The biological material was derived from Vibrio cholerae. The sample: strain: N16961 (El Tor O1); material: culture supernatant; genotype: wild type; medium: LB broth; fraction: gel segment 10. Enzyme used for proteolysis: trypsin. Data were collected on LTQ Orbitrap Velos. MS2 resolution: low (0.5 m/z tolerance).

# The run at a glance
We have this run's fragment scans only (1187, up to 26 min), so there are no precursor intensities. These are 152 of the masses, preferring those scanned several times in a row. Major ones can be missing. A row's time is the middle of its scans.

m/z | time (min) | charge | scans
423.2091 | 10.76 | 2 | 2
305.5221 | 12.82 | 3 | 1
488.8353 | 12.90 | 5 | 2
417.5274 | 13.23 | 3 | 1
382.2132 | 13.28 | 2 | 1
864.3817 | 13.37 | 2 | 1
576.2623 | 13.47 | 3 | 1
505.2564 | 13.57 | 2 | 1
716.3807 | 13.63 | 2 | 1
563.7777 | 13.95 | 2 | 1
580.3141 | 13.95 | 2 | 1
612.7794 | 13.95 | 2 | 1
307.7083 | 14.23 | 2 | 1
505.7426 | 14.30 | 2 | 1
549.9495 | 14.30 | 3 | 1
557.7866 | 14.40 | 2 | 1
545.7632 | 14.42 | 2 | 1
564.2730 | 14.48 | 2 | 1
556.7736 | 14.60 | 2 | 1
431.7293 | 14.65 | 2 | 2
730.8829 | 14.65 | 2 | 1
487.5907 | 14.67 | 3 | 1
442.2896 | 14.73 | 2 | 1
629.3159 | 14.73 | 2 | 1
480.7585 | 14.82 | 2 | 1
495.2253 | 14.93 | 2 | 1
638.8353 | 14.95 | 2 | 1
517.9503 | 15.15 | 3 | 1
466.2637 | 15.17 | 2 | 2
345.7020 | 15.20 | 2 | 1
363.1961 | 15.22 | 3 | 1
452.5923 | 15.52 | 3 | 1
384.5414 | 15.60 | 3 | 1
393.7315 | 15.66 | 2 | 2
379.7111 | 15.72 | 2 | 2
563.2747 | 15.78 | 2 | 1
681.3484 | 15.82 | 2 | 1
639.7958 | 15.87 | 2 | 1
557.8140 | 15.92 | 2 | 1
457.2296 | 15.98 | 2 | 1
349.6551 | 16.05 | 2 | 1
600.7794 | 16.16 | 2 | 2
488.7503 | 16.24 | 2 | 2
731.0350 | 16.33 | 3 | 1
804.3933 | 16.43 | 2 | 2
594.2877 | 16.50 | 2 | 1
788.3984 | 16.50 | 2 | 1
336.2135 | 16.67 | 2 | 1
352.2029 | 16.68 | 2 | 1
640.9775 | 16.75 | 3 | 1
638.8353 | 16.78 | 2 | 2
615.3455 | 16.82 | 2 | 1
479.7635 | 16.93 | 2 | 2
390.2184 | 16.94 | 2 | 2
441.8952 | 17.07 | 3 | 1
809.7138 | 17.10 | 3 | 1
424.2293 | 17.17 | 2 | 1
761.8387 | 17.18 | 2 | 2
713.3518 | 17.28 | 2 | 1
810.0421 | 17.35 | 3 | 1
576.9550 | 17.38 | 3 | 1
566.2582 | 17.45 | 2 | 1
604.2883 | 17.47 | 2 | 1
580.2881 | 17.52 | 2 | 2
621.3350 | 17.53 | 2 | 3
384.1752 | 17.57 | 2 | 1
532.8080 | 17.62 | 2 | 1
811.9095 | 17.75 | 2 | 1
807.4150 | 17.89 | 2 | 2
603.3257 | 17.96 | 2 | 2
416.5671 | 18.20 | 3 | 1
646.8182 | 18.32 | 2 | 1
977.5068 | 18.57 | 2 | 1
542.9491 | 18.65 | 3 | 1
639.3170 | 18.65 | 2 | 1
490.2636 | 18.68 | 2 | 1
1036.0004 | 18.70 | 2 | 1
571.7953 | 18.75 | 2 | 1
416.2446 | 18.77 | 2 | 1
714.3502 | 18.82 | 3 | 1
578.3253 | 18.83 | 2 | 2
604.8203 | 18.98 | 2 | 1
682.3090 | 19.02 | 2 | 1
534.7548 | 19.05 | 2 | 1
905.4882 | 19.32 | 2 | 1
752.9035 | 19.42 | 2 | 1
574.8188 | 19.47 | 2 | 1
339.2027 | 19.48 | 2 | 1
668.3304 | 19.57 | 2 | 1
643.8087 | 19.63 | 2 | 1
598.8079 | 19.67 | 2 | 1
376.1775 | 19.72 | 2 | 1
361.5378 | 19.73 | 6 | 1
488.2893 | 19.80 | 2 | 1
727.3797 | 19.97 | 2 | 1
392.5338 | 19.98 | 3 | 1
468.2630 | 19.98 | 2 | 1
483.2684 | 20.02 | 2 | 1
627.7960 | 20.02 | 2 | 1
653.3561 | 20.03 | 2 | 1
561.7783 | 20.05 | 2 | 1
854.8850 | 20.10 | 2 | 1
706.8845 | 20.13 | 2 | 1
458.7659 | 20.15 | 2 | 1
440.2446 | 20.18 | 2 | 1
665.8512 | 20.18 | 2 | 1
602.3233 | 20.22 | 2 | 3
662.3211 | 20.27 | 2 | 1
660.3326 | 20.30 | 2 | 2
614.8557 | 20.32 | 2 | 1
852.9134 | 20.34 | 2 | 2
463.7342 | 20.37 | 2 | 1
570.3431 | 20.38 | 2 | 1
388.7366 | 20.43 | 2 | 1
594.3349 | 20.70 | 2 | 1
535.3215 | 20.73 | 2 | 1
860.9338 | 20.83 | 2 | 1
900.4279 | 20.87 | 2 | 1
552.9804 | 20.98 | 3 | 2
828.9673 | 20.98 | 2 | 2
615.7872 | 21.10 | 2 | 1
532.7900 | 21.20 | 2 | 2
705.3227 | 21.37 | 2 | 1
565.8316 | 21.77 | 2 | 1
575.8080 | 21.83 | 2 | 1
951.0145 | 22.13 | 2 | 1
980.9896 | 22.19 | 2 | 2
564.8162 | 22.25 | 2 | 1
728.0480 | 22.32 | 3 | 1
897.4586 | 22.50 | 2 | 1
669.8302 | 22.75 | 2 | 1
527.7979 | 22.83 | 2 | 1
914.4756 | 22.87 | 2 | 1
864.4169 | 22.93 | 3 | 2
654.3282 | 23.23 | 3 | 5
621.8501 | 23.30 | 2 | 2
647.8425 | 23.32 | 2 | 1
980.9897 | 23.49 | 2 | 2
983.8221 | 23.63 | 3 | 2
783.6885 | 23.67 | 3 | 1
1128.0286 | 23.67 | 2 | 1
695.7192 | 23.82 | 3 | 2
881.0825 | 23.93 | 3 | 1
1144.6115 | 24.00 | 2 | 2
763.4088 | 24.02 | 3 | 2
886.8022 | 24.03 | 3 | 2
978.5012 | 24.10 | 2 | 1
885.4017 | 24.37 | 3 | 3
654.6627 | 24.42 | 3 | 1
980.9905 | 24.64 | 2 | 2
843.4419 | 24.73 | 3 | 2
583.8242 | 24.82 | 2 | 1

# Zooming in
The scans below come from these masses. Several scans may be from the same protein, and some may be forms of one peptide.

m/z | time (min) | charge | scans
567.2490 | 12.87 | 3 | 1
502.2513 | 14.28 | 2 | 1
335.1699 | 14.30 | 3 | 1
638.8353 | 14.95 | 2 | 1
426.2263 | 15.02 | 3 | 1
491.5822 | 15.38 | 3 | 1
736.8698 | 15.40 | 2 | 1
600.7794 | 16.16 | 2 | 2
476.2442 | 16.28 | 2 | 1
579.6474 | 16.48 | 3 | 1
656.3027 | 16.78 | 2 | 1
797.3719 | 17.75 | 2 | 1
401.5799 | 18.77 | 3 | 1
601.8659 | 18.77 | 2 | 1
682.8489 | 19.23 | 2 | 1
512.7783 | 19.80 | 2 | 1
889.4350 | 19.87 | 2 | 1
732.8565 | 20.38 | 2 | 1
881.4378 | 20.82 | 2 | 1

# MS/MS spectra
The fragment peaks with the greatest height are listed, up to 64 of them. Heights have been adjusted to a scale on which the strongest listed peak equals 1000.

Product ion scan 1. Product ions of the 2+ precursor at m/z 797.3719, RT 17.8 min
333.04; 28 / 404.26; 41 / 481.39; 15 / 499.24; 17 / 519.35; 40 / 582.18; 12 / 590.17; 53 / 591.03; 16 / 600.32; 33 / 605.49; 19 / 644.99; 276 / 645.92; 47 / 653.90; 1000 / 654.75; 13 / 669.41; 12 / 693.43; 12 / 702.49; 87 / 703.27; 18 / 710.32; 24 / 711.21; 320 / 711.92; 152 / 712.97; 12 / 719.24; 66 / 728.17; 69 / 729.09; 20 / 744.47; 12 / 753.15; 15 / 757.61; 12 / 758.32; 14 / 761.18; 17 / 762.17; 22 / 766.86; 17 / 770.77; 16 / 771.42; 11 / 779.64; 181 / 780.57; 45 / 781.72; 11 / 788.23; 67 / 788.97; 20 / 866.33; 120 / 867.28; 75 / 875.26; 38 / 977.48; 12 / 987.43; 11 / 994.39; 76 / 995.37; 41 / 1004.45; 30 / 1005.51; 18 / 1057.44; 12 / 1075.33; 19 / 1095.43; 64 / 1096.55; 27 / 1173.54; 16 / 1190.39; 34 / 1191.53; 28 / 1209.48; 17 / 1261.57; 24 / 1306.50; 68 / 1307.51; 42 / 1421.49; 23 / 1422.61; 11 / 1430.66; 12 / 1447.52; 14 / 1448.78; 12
Top hit: ATDPNTQFEADASVK
Est. probability: 99%
From: Flagellar basal-body rod protein FlgF (BC353_00870, A0A395U445)
Assignments:
m/z 333.04: y3
m/z 404.26: y4
m/z 519.35: y5
m/z 590.17: y6
m/z 591.03: y6 iso1
m/z 600.32: b6
m/z 644.99: y12-H2O^2+
m/z 653.90: y12^2+
m/z 702.49: y13-H2O^2+
m/z 710.32: b7-H2O
m/z 711.21: y13^2+ or b7-NH3
m/z 719.24: y7
m/z 728.17: b7
m/z 729.09: b7 iso1
m/z 788.23: p-H2O^2+
m/z 866.33: y8
m/z 867.28: y8 iso1
m/z 875.26: b8
m/z 994.39: y9
m/z 995.37: y9 iso1
m/z 1004.45: b9
m/z 1005.51: b9 iso1
m/z 1075.33: b10
m/z 1095.43: y10
m/z 1096.55: y10 iso1
m/z 1190.39: b11
m/z 1261.57: b12
m/z 1306.50: y12
m/z 1307.51: y12 iso1
m/z 1421.49: y13
m/z 1422.61: y13 iso1
m/z 1447.52: b14

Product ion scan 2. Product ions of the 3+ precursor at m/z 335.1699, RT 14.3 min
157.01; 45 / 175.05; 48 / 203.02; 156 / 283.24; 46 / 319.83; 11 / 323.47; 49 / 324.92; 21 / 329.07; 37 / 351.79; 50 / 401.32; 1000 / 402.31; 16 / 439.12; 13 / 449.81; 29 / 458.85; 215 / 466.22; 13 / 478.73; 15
Top hit: SDVHVQYR
Est. probability: 99%
From: DUF1425 domain-containing protein (EYB64_05580, A0A0E3WAN9)
Assignments:
m/z 157.01: y1-H2O
m/z 203.02: b2
m/z 283.24: y4^2+
m/z 351.79: y5^2+
m/z 401.32: y6^2+
m/z 439.12: b4
m/z 449.81: y7-H2O^2+
m/z 458.85: y7^2+

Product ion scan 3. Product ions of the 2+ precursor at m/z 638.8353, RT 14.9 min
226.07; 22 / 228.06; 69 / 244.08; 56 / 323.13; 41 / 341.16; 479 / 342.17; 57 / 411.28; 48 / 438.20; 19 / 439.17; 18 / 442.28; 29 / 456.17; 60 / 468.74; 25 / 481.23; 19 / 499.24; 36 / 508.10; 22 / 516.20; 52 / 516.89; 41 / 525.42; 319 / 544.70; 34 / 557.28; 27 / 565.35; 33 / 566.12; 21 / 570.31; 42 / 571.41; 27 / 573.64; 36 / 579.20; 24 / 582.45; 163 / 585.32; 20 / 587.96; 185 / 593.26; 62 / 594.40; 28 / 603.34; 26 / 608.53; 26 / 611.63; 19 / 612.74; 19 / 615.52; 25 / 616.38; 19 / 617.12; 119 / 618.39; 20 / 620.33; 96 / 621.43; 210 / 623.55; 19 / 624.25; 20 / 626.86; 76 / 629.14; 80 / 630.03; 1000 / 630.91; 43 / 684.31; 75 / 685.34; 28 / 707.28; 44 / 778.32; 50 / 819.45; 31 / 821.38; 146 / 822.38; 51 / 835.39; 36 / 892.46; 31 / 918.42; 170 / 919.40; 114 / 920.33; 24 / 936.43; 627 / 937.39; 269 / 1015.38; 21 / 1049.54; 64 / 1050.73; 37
Top hit: LNIDHNAGTPPK
Est. probability: 99%
From: Thioredoxin (VC_0306, Q9KV51)
Assignments:
m/z 226.07: y2-H2O
m/z 228.06: b2
m/z 244.08: y2
m/z 341.16: y3 or b3
m/z 411.28: y8^2+
m/z 438.20: b4-H2O
m/z 442.28: y4
m/z 456.17: b4
m/z 481.23: y5-H2O
m/z 499.24: y5
m/z 525.42: y10^2+
m/z 565.35: a5
m/z 570.31: y6
m/z 582.45: y11^2+
m/z 593.26: b5
m/z 594.40: b5 iso1
m/z 630.03: p-H2O^2+
m/z 684.31: y7
m/z 685.34: y7 iso1
m/z 707.28: b6
m/z 778.32: b7
m/z 821.38: y8
m/z 822.38: y8 iso1
m/z 835.39: b8
m/z 918.42: b9-H2O or y9-H2O
m/z 936.43: y9
m/z 937.39: y9 iso1
m/z 1015.38: b10-H2O
m/z 1049.54: y10
m/z 1050.73: y10 iso1

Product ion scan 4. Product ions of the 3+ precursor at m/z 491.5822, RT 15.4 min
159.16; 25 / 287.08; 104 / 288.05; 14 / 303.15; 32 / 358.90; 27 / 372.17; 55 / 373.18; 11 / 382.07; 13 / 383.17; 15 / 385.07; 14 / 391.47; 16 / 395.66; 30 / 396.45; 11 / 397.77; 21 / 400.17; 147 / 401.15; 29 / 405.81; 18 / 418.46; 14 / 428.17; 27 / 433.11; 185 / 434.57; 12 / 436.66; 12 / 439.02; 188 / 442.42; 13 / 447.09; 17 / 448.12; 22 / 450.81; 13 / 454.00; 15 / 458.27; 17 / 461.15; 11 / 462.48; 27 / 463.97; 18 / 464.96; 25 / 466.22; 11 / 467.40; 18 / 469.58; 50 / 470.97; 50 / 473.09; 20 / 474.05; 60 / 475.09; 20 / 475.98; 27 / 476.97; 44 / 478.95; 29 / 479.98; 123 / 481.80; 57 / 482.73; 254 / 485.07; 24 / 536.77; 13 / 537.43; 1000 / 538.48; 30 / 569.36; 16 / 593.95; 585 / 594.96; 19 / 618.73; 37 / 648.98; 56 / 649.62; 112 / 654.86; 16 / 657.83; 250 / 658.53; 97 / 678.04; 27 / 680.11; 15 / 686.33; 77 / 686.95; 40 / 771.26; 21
Top hit: TGQIPADASDVDKR
Est. probability: 99%
From: Pre-pro-metalloprotease PrtV (prtV, Q9KMU6)
Assignments:
m/z 159.16: b2
m/z 287.08: b3
m/z 303.15: y2
m/z 395.66: y7^2+
m/z 400.17: b4
m/z 433.11: y12-H2O^3+
m/z 439.02: y12^3+
m/z 537.43: y10^2+
m/z 593.95: y11^2+
m/z 649.62: b13^2+ or y12-NH3^2+
m/z 657.83: y12^2+
m/z 686.33: y13^2+

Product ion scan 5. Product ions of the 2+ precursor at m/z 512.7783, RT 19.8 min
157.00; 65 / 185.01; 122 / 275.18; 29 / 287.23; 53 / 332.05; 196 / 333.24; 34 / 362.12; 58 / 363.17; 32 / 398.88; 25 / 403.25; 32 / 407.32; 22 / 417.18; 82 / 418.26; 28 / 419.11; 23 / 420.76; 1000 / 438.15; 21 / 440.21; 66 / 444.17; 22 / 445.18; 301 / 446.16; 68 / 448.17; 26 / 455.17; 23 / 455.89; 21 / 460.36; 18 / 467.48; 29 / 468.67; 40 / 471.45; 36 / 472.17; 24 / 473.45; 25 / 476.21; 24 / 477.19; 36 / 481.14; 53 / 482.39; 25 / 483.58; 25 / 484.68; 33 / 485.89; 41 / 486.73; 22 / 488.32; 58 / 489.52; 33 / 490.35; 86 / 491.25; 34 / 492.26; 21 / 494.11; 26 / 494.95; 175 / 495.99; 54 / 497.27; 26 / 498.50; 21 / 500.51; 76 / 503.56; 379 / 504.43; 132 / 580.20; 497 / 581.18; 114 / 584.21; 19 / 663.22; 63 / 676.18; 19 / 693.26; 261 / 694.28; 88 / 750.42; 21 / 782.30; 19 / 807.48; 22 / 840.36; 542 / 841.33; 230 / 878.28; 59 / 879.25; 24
Top hit: ALFLAM(+15.99)SGAK
Est. probability: 99%
From: Flagellar basal-body rod protein FlgF (BC353_00870, A0A395U445)
Assignments:
m/z 157.00: a2
m/z 185.01: b2
m/z 275.18: y3
m/z 332.05: b3
m/z 362.12: y4
m/z 417.18: a4
m/z 420.76: y8^2+
m/z 445.18: b4
m/z 446.16: b4 iso1
m/z 477.19: y9^2+
m/z 503.56: p-H2O^2+
m/z 580.20: y6
m/z 581.18: y6 iso1
m/z 663.22: b6
m/z 693.26: y7
m/z 694.28: y7 iso1
m/z 750.42: b7
m/z 840.36: y8
m/z 841.33: y8 iso1
m/z 878.28: b9
m/z 879.25: b9 iso1

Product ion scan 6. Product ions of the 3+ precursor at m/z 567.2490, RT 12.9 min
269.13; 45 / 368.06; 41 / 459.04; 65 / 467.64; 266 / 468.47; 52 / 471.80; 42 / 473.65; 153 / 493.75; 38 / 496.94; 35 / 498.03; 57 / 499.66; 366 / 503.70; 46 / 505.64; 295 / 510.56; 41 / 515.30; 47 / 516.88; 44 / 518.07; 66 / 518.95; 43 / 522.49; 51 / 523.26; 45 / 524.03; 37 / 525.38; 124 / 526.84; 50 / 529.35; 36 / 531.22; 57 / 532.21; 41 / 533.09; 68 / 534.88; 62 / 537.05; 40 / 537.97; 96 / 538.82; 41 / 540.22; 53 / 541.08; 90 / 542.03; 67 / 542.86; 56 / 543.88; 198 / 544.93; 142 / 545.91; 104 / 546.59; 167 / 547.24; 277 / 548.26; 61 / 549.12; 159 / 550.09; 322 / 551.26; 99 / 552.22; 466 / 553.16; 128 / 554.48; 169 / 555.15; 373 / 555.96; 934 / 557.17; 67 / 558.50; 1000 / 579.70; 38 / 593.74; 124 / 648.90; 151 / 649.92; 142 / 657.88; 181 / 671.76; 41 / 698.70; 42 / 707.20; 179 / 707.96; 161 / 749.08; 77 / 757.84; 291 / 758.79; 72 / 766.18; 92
Top hit: ANTVQHDANNHC(+57.02)YR
Est. probability: 99%
From: N-acetyltransferase (G3T61_05550, A0A6B3LJ63)
Assignments:
m/z 269.13: b3-H2O
m/z 525.38: y8^2+
m/z 543.88: y13^3+
m/z 593.74: y9^2+
m/z 657.88: y10^2+
m/z 707.20: y11^2+
m/z 757.84: y12^2+
m/z 766.18: b7

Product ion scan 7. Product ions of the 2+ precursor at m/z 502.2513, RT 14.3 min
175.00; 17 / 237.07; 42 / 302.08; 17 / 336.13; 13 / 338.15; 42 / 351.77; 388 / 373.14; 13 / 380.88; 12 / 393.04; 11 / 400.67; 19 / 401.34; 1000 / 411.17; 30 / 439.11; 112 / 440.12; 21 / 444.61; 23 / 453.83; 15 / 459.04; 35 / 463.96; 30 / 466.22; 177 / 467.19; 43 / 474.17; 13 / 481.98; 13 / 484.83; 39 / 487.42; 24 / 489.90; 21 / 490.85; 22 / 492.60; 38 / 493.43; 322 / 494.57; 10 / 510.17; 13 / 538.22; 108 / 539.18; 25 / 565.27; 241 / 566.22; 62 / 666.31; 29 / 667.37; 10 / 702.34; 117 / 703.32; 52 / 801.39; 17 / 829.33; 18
Same neutral mass as scan 2, at another charge and at about the same time. Shared peaks include that scan's b4, y5^2+ and y6^2+.
Top hit: SDVHVQYR
Est. probability: 99%
From: DUF1425 domain-containing protein (EYB64_05580, A0A0E3WAN9)
Assignments:
m/z 338.15: y2
m/z 351.77: y5^2+
m/z 401.34: y6^2+
m/z 411.17: a4
m/z 439.11: b4
m/z 440.12: b4 iso1
m/z 466.22: y3
m/z 467.19: y3 iso1
m/z 493.43: p-H2O^2+
m/z 538.22: b5
m/z 539.18: b5 iso1
m/z 565.27: y4
m/z 566.22: y4 iso1
m/z 666.31: b6
m/z 667.37: b6 iso1
m/z 702.34: y5
m/z 703.32: y5 iso1
m/z 829.33: b7

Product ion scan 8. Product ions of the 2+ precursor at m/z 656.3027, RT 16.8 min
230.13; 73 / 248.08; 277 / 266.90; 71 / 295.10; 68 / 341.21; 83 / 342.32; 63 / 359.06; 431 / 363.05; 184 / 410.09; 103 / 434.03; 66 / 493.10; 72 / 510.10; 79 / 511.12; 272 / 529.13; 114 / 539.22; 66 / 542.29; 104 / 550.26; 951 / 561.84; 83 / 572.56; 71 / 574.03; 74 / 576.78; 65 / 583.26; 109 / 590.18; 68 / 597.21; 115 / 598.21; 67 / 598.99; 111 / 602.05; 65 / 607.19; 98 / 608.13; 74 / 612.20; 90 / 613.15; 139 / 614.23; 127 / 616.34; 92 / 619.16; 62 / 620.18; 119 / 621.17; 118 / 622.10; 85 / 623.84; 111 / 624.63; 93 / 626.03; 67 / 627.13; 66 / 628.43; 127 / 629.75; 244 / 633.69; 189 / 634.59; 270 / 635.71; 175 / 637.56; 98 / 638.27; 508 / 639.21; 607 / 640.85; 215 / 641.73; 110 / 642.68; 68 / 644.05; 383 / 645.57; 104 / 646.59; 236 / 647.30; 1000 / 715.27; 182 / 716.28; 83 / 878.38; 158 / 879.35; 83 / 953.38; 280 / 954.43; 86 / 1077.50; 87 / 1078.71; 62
Top hit: SM(+15.99)QAYGEGLPSR
Est. probability: 99%
From: Flagellar basal-body rod protein FlgF (BC353_00870, A0A395U445)
Assignments:
m/z 359.06: y3
m/z 363.05: b3
m/z 434.03: b4
m/z 529.13: y5
m/z 539.22: y10^2+
m/z 597.21: b5
m/z 647.30: p-H2O^2+
m/z 715.27: y7
m/z 716.28: y7 iso1
m/z 878.38: y8
m/z 879.35: y8 iso1
m/z 953.38: b9
m/z 954.43: b9 iso1
m/z 1077.50: y10

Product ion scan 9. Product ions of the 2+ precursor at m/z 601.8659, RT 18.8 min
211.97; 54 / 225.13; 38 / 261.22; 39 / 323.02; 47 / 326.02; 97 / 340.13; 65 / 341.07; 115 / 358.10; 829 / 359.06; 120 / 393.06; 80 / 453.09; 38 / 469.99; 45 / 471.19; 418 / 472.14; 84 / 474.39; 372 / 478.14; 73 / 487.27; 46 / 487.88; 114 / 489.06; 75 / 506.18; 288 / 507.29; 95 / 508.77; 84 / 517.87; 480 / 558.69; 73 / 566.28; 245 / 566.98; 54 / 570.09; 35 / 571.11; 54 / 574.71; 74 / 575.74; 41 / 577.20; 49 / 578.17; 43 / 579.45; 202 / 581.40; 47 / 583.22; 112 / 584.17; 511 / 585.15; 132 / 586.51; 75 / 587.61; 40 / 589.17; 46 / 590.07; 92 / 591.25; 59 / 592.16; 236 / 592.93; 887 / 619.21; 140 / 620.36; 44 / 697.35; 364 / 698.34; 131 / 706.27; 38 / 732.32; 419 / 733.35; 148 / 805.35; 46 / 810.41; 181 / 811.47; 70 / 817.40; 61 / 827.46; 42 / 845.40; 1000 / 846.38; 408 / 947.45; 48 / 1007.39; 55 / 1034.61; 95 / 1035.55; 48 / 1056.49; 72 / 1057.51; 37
Top hit: APSHILIIPNK
Est. probability: 99%
From: HIT family hydrolase (ERS013200_03014, A0A656AE99)
Assignments:
m/z 340.13: y3-H2O
m/z 341.07: y3-NH3
m/z 358.10: y3
m/z 359.06: y3 iso1
m/z 393.06: b4
m/z 453.09: y4-H2O
m/z 471.19: y4
m/z 472.14: y4 iso1
m/z 474.39: y8^2+
m/z 478.14: a5
m/z 506.18: b5
m/z 507.29: b5 iso1
m/z 508.77: y9-H2O^2+
m/z 517.87: y9^2+
m/z 566.28: y10^2+ or y5-H2O
m/z 584.17: y5
m/z 585.15: y5 iso1
m/z 592.93: p-H2O^2+
m/z 619.21: b6
m/z 620.36: b6 iso1
m/z 697.35: y6
m/z 698.34: y6 iso1
m/z 732.32: b7
m/z 733.35: b7 iso1
m/z 810.41: y7
m/z 811.47: y7 iso1
m/z 817.40: a8
m/z 827.46: b8-H2O
m/z 845.40: b8
m/z 846.38: b8 iso1
m/z 947.45: y8
m/z 1034.61: y9
m/z 1035.55: y9 iso1
m/z 1056.49: b10
m/z 1057.51: b10 iso1

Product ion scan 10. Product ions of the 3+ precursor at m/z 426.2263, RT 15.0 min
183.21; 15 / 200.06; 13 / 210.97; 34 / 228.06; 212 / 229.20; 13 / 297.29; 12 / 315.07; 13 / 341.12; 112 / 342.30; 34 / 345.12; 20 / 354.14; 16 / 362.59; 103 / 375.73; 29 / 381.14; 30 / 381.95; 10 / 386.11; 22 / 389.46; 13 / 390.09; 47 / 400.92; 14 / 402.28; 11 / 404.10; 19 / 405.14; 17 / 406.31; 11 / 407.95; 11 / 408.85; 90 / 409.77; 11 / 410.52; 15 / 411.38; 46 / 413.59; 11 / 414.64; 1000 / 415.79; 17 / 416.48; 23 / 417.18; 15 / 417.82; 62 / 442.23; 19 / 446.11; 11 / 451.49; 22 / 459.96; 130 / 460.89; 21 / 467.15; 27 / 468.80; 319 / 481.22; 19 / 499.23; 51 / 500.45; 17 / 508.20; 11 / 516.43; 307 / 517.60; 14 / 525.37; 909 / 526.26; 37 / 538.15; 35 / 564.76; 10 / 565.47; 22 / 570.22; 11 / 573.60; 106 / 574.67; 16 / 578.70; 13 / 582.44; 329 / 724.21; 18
The same neutral mass as scan 3, in a different charge state and at about the same time. Shared peaks include scan 3's b2, y5, y8^2+, y10^2+ and y11^2+.
Top hit: LNIDHNAGTPPK
Est. probability: 99%
From: Thioredoxin (VC_0306, Q9KV51)
Assignments:
m/z 210.97: b2-NH3
m/z 228.06: b2
m/z 341.12: y3 or b3
m/z 411.38: y8^2+
m/z 459.96: b9-H2O^2+ or y9-H2O^2+
m/z 468.80: y9^2+ or b9^2+
m/z 499.23: y5
m/z 525.37: y10^2+
m/z 573.60: y11-H2O^2+ or y11-NH3^2+
m/z 582.44: y11^2+

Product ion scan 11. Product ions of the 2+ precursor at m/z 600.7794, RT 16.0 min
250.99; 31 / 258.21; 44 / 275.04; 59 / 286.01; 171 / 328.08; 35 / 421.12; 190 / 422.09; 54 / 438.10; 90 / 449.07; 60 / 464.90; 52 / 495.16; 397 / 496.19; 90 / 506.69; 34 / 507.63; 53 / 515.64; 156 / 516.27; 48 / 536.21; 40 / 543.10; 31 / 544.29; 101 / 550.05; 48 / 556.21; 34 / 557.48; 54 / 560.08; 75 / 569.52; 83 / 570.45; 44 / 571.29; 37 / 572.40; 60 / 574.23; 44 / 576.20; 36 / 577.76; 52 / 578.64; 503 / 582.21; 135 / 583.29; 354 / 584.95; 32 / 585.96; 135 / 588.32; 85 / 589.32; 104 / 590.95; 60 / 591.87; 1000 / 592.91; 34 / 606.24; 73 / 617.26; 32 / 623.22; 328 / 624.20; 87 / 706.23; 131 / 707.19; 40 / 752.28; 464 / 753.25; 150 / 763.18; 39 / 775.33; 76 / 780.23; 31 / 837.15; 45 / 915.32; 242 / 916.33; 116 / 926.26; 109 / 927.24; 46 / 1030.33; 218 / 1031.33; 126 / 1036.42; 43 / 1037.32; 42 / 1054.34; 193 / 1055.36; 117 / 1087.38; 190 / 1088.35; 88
Top hit: LGDYEQGYQK
Est. probability: 99%
From: DUF2799 domain-containing protein (D6U24_14900, A0A0H6N5Z6)
Assignments:
m/z 275.04: y2
m/z 286.01: b3
m/z 421.12: a4 or y3-NH3
m/z 438.10: y3
m/z 449.07: b4
m/z 495.16: y4
m/z 496.19: y4 iso1
m/z 515.64: y8^2+
m/z 544.29: y9^2+
m/z 560.08: b5-H2O
m/z 591.87: p-H2O^2+
m/z 606.24: y5-NH3
m/z 623.22: y5
m/z 624.20: y5 iso1
m/z 706.23: b6
m/z 707.19: b6 iso1
m/z 752.28: y6
m/z 753.25: y6 iso1
m/z 763.18: b7
m/z 915.32: y7
m/z 916.33: y7 iso1
m/z 926.26: b8
m/z 927.24: b8 iso1
m/z 1030.33: y8
m/z 1031.33: y8 iso1
m/z 1036.42: b9-H2O
m/z 1054.34: b9
m/z 1055.36: b9 iso1
m/z 1087.38: y9
m/z 1088.35: y9 iso1

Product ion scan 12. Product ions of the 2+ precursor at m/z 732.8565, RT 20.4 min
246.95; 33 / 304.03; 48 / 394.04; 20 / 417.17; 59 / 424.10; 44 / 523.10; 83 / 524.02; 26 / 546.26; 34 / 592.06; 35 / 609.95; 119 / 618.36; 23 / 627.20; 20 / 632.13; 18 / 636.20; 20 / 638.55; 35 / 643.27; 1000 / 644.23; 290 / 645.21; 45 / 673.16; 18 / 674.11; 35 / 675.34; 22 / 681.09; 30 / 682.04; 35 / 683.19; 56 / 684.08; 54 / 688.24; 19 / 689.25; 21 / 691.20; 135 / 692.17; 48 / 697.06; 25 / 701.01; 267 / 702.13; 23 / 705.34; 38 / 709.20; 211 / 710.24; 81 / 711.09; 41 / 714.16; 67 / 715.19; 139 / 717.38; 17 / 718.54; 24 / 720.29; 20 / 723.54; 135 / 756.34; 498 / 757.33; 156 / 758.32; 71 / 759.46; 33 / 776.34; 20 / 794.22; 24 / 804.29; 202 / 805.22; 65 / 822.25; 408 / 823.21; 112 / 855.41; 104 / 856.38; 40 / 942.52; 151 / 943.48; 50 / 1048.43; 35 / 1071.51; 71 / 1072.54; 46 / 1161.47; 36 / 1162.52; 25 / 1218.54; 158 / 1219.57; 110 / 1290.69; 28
Top hit: VM(+15.99)M(+15.99)ESVLPEIER
Est. probability: 99%
From: N-acetyltransferase (G3T61_05550, A0A6B3LJ63)
Assignments:
m/z 246.95: b2
m/z 304.03: y2
m/z 394.04: b3
m/z 417.17: y3
m/z 523.10: b4
m/z 524.02: b4 iso1
m/z 546.26: y4
m/z 592.06: b5-H2O
m/z 609.95: y10^2+ or b5
m/z 643.27: y5
m/z 644.23: y5 iso1
m/z 691.20: b6-H2O
m/z 692.17: b6-H2O iso1
m/z 709.20: b6
m/z 710.24: b6 iso1
m/z 723.54: p-H2O^2+
m/z 756.34: y6
m/z 757.33: y6 iso1
m/z 804.29: b7-H2O
m/z 805.22: b7-H2O iso1
m/z 822.25: b7
m/z 823.21: b7 iso1
m/z 855.41: y7
m/z 856.38: y7 iso1
m/z 942.52: y8
m/z 943.48: y8 iso1
m/z 1048.43: b9
m/z 1071.51: y9
m/z 1072.54: y9 iso1
m/z 1161.47: b10
m/z 1162.52: b10 iso1
m/z 1218.54: y10
m/z 1219.57: y10 iso1

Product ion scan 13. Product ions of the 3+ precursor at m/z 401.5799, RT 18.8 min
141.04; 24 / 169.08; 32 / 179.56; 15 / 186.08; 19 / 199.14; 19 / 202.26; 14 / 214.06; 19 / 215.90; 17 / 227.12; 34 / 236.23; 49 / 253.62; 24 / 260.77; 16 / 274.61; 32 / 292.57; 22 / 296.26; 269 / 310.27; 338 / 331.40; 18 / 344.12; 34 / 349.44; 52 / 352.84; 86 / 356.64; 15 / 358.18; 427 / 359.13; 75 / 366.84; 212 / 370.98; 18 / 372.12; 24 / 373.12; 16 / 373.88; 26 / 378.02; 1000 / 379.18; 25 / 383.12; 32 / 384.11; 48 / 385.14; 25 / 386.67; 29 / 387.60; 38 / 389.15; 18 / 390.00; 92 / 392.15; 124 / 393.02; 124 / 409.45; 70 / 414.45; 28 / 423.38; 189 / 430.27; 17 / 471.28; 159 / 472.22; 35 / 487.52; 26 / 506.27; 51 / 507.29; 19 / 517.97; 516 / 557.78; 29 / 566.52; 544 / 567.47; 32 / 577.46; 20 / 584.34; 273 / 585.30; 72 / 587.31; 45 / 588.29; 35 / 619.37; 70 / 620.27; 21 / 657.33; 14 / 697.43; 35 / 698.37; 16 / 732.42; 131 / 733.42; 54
The same neutral mass as scan 9, at another charge and at about the same time. Shared peaks include that scan's b5, b6, b7, y3, y4, y5, y6 and y9^2+.
Top hit: APSHILIIPNK
Est. probability: 99%
From: HIT family hydrolase (ERS013200_03014, A0A656AE99)
Assignments:
m/z 141.04: a2
m/z 169.08: b2
m/z 253.62: b5^2+
m/z 310.27: b6^2+
m/z 358.18: y3
m/z 359.13: y3 iso1
m/z 366.84: b7^2+
m/z 378.02: y10^3+
m/z 423.38: b8^2+
m/z 471.28: y4
m/z 472.22: y4 iso1
m/z 506.27: b5
m/z 507.29: b5 iso1
m/z 517.97: y9^2+
m/z 566.52: y10^2+
m/z 584.34: y5
m/z 585.30: y5 iso1
m/z 619.37: b6
m/z 620.27: b6 iso1
m/z 697.43: y6
m/z 698.37: y6 iso1
m/z 732.42: b7
m/z 733.42: b7 iso1

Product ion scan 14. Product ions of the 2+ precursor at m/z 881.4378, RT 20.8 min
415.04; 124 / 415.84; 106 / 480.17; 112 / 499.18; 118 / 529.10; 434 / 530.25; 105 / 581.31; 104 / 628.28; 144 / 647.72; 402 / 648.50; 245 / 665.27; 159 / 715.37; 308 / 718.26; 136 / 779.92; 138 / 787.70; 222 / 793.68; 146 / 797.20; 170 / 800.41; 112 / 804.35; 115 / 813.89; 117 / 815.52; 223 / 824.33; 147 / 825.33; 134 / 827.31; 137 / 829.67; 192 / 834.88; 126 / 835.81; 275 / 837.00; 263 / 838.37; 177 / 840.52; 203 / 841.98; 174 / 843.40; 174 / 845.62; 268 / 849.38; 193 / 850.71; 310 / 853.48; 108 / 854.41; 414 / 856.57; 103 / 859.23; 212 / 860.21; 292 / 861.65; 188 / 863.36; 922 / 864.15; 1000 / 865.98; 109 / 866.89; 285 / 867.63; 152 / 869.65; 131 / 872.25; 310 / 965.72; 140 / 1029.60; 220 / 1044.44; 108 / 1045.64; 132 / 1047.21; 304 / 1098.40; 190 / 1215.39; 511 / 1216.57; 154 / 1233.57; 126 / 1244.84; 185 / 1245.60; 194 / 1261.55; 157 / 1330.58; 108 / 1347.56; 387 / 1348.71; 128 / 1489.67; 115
Top hit: GMETVSLTEVSVNPNGK
Est. probability: 90%
From: DUF1425 domain-containing protein (EYB64_05580, A0A0E3WAN9)
Assignments:
m/z 415.04: y4
m/z 529.10: y5
m/z 530.25: y5 iso1
m/z 628.28: y6
m/z 715.37: y7
m/z 718.26: b7
m/z 872.25: p-H2O^2+
m/z 1044.44: y10
m/z 1047.21: b10
m/z 1215.39: b12-H2O
m/z 1216.57: b12-H2O iso1
m/z 1233.57: b12
m/z 1330.58: b13-NH3
m/z 1347.56: b13
m/z 1348.71: b13 iso1

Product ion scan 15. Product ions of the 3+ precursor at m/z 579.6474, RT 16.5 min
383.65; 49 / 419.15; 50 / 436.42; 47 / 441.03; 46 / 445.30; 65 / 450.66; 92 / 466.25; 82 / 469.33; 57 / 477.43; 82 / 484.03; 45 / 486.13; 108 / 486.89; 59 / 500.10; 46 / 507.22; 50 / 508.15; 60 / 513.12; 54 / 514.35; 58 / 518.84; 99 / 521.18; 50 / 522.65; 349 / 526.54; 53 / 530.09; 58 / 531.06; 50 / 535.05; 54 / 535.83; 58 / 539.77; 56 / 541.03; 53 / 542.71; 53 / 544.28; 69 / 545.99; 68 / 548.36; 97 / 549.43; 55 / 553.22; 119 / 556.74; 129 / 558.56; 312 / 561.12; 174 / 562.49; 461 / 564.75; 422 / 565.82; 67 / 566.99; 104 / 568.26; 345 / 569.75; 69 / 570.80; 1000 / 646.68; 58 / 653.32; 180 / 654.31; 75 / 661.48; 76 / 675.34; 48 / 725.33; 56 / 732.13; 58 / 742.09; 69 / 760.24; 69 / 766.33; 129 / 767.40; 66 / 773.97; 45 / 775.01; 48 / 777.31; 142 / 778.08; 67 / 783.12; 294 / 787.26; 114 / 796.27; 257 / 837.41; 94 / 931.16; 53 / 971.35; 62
Top hit: TADKNEQLAIAHGIQK
Est. probability: 99%
From: ABC transporter substrate-binding protein (FXE67_04860, A0A8B5ZNI5)
Assignments:
m/z 445.30: y4
m/z 450.66: b8^2+ or b13^3+
m/z 477.43: b9-H2O^2+
m/z 486.13: b9^2+
m/z 522.65: y14^3+
m/z 530.09: b5
m/z 653.32: y6
m/z 654.31: y6 iso1
m/z 661.48: y12^2+
m/z 766.33: y7
m/z 767.40: y7 iso1
m/z 783.12: y14^2+
m/z 787.26: b7
m/z 796.27: b15^2+
m/z 837.41: y8
m/z 971.35: b9

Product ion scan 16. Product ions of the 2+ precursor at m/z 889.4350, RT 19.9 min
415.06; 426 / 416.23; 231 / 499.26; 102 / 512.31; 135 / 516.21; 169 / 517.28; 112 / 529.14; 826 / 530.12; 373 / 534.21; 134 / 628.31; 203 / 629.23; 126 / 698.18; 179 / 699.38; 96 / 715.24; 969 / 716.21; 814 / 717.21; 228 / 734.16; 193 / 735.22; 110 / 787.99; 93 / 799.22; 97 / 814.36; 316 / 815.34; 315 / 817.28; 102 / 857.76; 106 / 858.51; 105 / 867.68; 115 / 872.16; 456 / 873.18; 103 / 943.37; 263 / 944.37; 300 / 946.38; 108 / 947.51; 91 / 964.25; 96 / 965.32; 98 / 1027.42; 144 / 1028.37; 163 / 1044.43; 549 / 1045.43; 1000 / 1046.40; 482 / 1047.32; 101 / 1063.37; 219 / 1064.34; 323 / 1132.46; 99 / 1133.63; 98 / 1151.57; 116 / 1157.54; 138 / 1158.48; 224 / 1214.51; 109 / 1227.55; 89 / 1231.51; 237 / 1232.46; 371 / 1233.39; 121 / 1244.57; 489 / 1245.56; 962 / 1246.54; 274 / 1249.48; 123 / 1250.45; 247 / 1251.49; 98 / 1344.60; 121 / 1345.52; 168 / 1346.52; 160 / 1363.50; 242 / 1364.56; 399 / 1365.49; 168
Compared with scan 14, this peptide measures about 15.99 Da heavier. The peaks in common include that scan's y4, y5, y6, y7 and y10. Shifted by that mass: that scan's b7 to 734.16, b10 to 1063.37, b12 to 1249.48, b13 to 1363.50.
Top hit: GM(+15.99)ETVSLTEVSVNPNGK
Est. probability: 99%
From: DUF1425 domain-containing protein (EYB64_05580, A0A0E3WAN9)
Assignments:
m/z 415.06: y4
m/z 529.14: y5
m/z 530.12: y5 iso1
m/z 534.21: b5
m/z 628.31: y6
m/z 715.24: y7
m/z 734.16: b7
m/z 735.22: b7 iso1
m/z 814.36: y8
m/z 817.28: b8-H2O
m/z 943.37: y9
m/z 946.38: b9-H2O
m/z 964.25: b9
m/z 1027.42: y10-NH3
m/z 1044.43: y10
m/z 1045.43: b10-H2O
m/z 1046.40: b10-H2O iso1
m/z 1063.37: b10
m/z 1132.46: b11-H2O
m/z 1157.54: y11
m/z 1227.55: y12-NH3
m/z 1231.51: b12-H2O
m/z 1244.57: y12
m/z 1249.48: b12
m/z 1345.52: b13-H2O
m/z 1363.50: b13

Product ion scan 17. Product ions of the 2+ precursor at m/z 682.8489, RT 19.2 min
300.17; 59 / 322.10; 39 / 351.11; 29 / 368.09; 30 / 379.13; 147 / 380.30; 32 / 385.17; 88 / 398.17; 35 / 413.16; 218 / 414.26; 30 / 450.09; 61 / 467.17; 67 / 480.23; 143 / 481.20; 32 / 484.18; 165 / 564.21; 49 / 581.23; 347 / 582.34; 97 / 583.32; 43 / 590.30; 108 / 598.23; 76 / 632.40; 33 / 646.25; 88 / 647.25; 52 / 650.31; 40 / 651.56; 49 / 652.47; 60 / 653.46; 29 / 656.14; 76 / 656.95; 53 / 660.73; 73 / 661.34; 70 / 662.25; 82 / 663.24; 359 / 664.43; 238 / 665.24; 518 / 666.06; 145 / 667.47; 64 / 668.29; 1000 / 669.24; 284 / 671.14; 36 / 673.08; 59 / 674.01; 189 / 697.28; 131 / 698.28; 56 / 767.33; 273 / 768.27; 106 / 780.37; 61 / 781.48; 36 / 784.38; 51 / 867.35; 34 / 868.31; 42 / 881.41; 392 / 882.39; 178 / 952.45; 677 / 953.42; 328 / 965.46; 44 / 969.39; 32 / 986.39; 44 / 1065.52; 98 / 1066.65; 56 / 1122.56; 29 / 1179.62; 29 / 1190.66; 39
Top hit: ANNLANVSTTGFR
Est. probability: 99%
From: Flagellar basal-body rod protein FlgF (BC353_00870, A0A395U445)
Assignments:
m/z 300.17: b3
m/z 322.10: y2
m/z 379.13: y3
m/z 380.30: y3 iso1
m/z 385.17: a4
m/z 413.16: b4
m/z 414.26: b4 iso1
m/z 467.17: b5-NH3
m/z 480.23: y4
m/z 481.20: y4 iso1
m/z 484.18: b5
m/z 564.21: y5-NH3
m/z 581.23: y5
m/z 582.34: y5 iso1
m/z 590.30: y11^2+
m/z 598.23: b6
m/z 650.31: y6-H2O
m/z 668.29: y6
m/z 669.24: y6 iso1
m/z 674.01: p-H2O^2+
m/z 697.28: b7
m/z 698.28: b7 iso1
m/z 767.33: y7
m/z 768.27: y7 iso1
m/z 784.38: b8
m/z 867.35: b9-H2O
m/z 868.31: b9-NH3
m/z 881.41: y8
m/z 882.39: y8 iso1
m/z 952.45: y9
m/z 953.42: y9 iso1
m/z 969.39: b10-NH3
m/z 986.39: b10
m/z 1065.52: y10
m/z 1066.65: y10 iso1
m/z 1179.62: y11
m/z 1190.66: b12

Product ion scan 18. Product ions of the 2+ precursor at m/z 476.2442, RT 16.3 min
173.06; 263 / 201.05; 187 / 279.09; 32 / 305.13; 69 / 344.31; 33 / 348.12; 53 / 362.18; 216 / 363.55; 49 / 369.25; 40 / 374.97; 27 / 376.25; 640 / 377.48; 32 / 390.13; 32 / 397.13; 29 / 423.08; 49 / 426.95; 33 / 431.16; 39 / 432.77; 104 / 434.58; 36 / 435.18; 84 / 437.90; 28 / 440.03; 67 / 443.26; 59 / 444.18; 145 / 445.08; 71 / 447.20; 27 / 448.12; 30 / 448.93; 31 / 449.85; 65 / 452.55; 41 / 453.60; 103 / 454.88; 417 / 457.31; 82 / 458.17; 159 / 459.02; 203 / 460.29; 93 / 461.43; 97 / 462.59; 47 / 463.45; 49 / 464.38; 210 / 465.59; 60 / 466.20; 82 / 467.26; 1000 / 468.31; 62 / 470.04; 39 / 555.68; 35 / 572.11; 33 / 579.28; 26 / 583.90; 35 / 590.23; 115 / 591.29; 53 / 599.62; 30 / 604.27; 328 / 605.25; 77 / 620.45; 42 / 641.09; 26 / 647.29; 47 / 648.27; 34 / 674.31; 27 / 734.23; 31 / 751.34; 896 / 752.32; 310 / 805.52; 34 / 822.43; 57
Top hit: SLM(+15.99)ELGSAK
Est. probability: 99%
From: DUF2799 domain-containing protein (D6U24_14900, A0A0H6N5Z6)
Assignments:
m/z 173.06: a2
m/z 201.05: b2
m/z 305.13: y3
m/z 348.12: b3
m/z 362.18: y4
m/z 376.25: y7^2+
m/z 432.77: y8^2+
m/z 457.31: y5-H2O
m/z 458.17: y5-NH3
m/z 467.26: p-H2O^2+
m/z 590.23: b5
m/z 591.29: b5 iso1
m/z 604.27: y6
m/z 605.25: y6 iso1
m/z 647.29: b6
m/z 751.34: y7
m/z 752.32: y7 iso1

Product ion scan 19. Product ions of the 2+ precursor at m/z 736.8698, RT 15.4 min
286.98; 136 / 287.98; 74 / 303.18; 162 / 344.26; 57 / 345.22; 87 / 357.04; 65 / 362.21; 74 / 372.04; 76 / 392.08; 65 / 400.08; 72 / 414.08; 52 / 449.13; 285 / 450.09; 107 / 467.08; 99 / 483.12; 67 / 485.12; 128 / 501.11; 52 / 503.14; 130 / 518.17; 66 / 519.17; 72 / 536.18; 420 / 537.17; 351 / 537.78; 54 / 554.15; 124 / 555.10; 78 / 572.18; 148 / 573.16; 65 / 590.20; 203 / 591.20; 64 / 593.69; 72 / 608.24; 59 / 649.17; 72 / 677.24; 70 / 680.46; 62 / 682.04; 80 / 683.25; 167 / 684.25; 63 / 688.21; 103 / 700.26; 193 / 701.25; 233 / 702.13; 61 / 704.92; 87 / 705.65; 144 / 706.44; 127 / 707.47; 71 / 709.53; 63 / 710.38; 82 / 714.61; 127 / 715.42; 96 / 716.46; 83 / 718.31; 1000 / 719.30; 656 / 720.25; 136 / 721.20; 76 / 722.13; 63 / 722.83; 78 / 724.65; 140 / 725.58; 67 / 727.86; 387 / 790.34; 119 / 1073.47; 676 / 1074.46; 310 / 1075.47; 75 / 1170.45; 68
Top hit: TGQIPADASDVDKR
Est. probability: 90%
From: Pre-pro-metalloprotease PrtV (prtV, Q9KMU6)
Assignments:
m/z 286.98: b3
m/z 303.18: y2
m/z 683.25: b7
m/z 684.25: b7 iso1
m/z 701.25: y6-H2O
m/z 702.13: y6-H2O iso1
m/z 727.86: p-H2O^2+
m/z 790.34: y7
m/z 1073.47: y10
m/z 1074.46: y10 iso1
m/z 1170.45: b12

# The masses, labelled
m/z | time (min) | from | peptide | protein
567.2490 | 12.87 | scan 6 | ANTVQHDANNHC(+57.02)YR | N-acetyltransferase (A0A6B3LJ63)
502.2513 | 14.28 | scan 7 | SDVHVQYR | DUF1425 domain-containing protein (A0A0E3WAN9)
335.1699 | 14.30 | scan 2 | SDVHVQYR | DUF1425 domain-containing protein (A0A0E3WAN9)
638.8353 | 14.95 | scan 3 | LNIDHNAGTPPK | Thioredoxin (Q9KV51)
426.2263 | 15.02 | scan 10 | LNIDHNAGTPPK | Thioredoxin (Q9KV51)
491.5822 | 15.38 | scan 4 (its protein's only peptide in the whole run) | TGQIPADASDVDKR | prtV (rests on one peptide)
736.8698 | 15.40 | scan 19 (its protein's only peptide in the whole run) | TGQIPADASDVDKR | prtV (rests on one peptide)
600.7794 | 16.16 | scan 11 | LGDYEQGYQK | DUF2799 domain-containing protein (A0A0H6N5Z6)
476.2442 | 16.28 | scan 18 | SLM(+15.99)ELGSAK | DUF2799 domain-containing protein (A0A0H6N5Z6)
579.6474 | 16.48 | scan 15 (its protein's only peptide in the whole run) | TADKNEQLAIAHGIQK | ABC transporter substrate-binding protein (A0A8B5ZNI5) (rests on one peptide)
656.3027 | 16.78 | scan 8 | SM(+15.99)QAYGEGLPSR | Flagellar basal-body rod protein FlgF (A0A395U445)
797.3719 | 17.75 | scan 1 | ATDPNTQFEADASVK | Flagellar basal-body rod protein FlgF (A0A395U445)
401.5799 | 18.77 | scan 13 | APSHILIIPNK | HIT family hydrolase (A0A656AE99)
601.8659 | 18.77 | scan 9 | APSHILIIPNK | HIT family hydrolase (A0A656AE99)
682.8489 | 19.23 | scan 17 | ANNLANVSTTGFR | Flagellar basal-body rod protein FlgF (A0A395U445)
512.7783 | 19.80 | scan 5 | ALFLAM(+15.99)SGAK | Flagellar basal-body rod protein FlgF (A0A395U445)
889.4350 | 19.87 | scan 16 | GM(+15.99)ETVSLTEVSVNPNGK | DUF1425 domain-containing protein (A0A0E3WAN9)
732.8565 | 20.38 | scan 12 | VM(+15.99)M(+15.99)ESVLPEIER | N-acetyltransferase (A0A6B3LJ63)
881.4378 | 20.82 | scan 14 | GMETVSLTEVSVNPNGK | DUF1425 domain-containing protein (A0A0E3WAN9)

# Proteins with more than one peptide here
- Scans 1, 5, 8 and 17: 4 peptides of Flagellar basal-body rod protein FlgF (BC353_00870, A0A395U445). These scans cover residues 4-13, 23-35, 43-54 and 184-198 of its 249 residues.
- Scans 2, 7, 14 and 16: 2 peptides of DUF1425 domain-containing protein (EYB64_05580, A0A0E3WAN9). These scans cover residues 70-77 and 102-118 of its 129 residues.
- Scans 6 and 12: 2 peptides of N-acetyltransferase (G3T61_05550, A0A6B3LJ63). These scans cover residues 2-15 and 54-65 of its 95 residues.
- Scans 11 and 18: 2 peptides of DUF2799 domain-containing protein (D6U24_14900, A0A0H6N5Z6). These scans cover residues 48-66 of its 113 residues.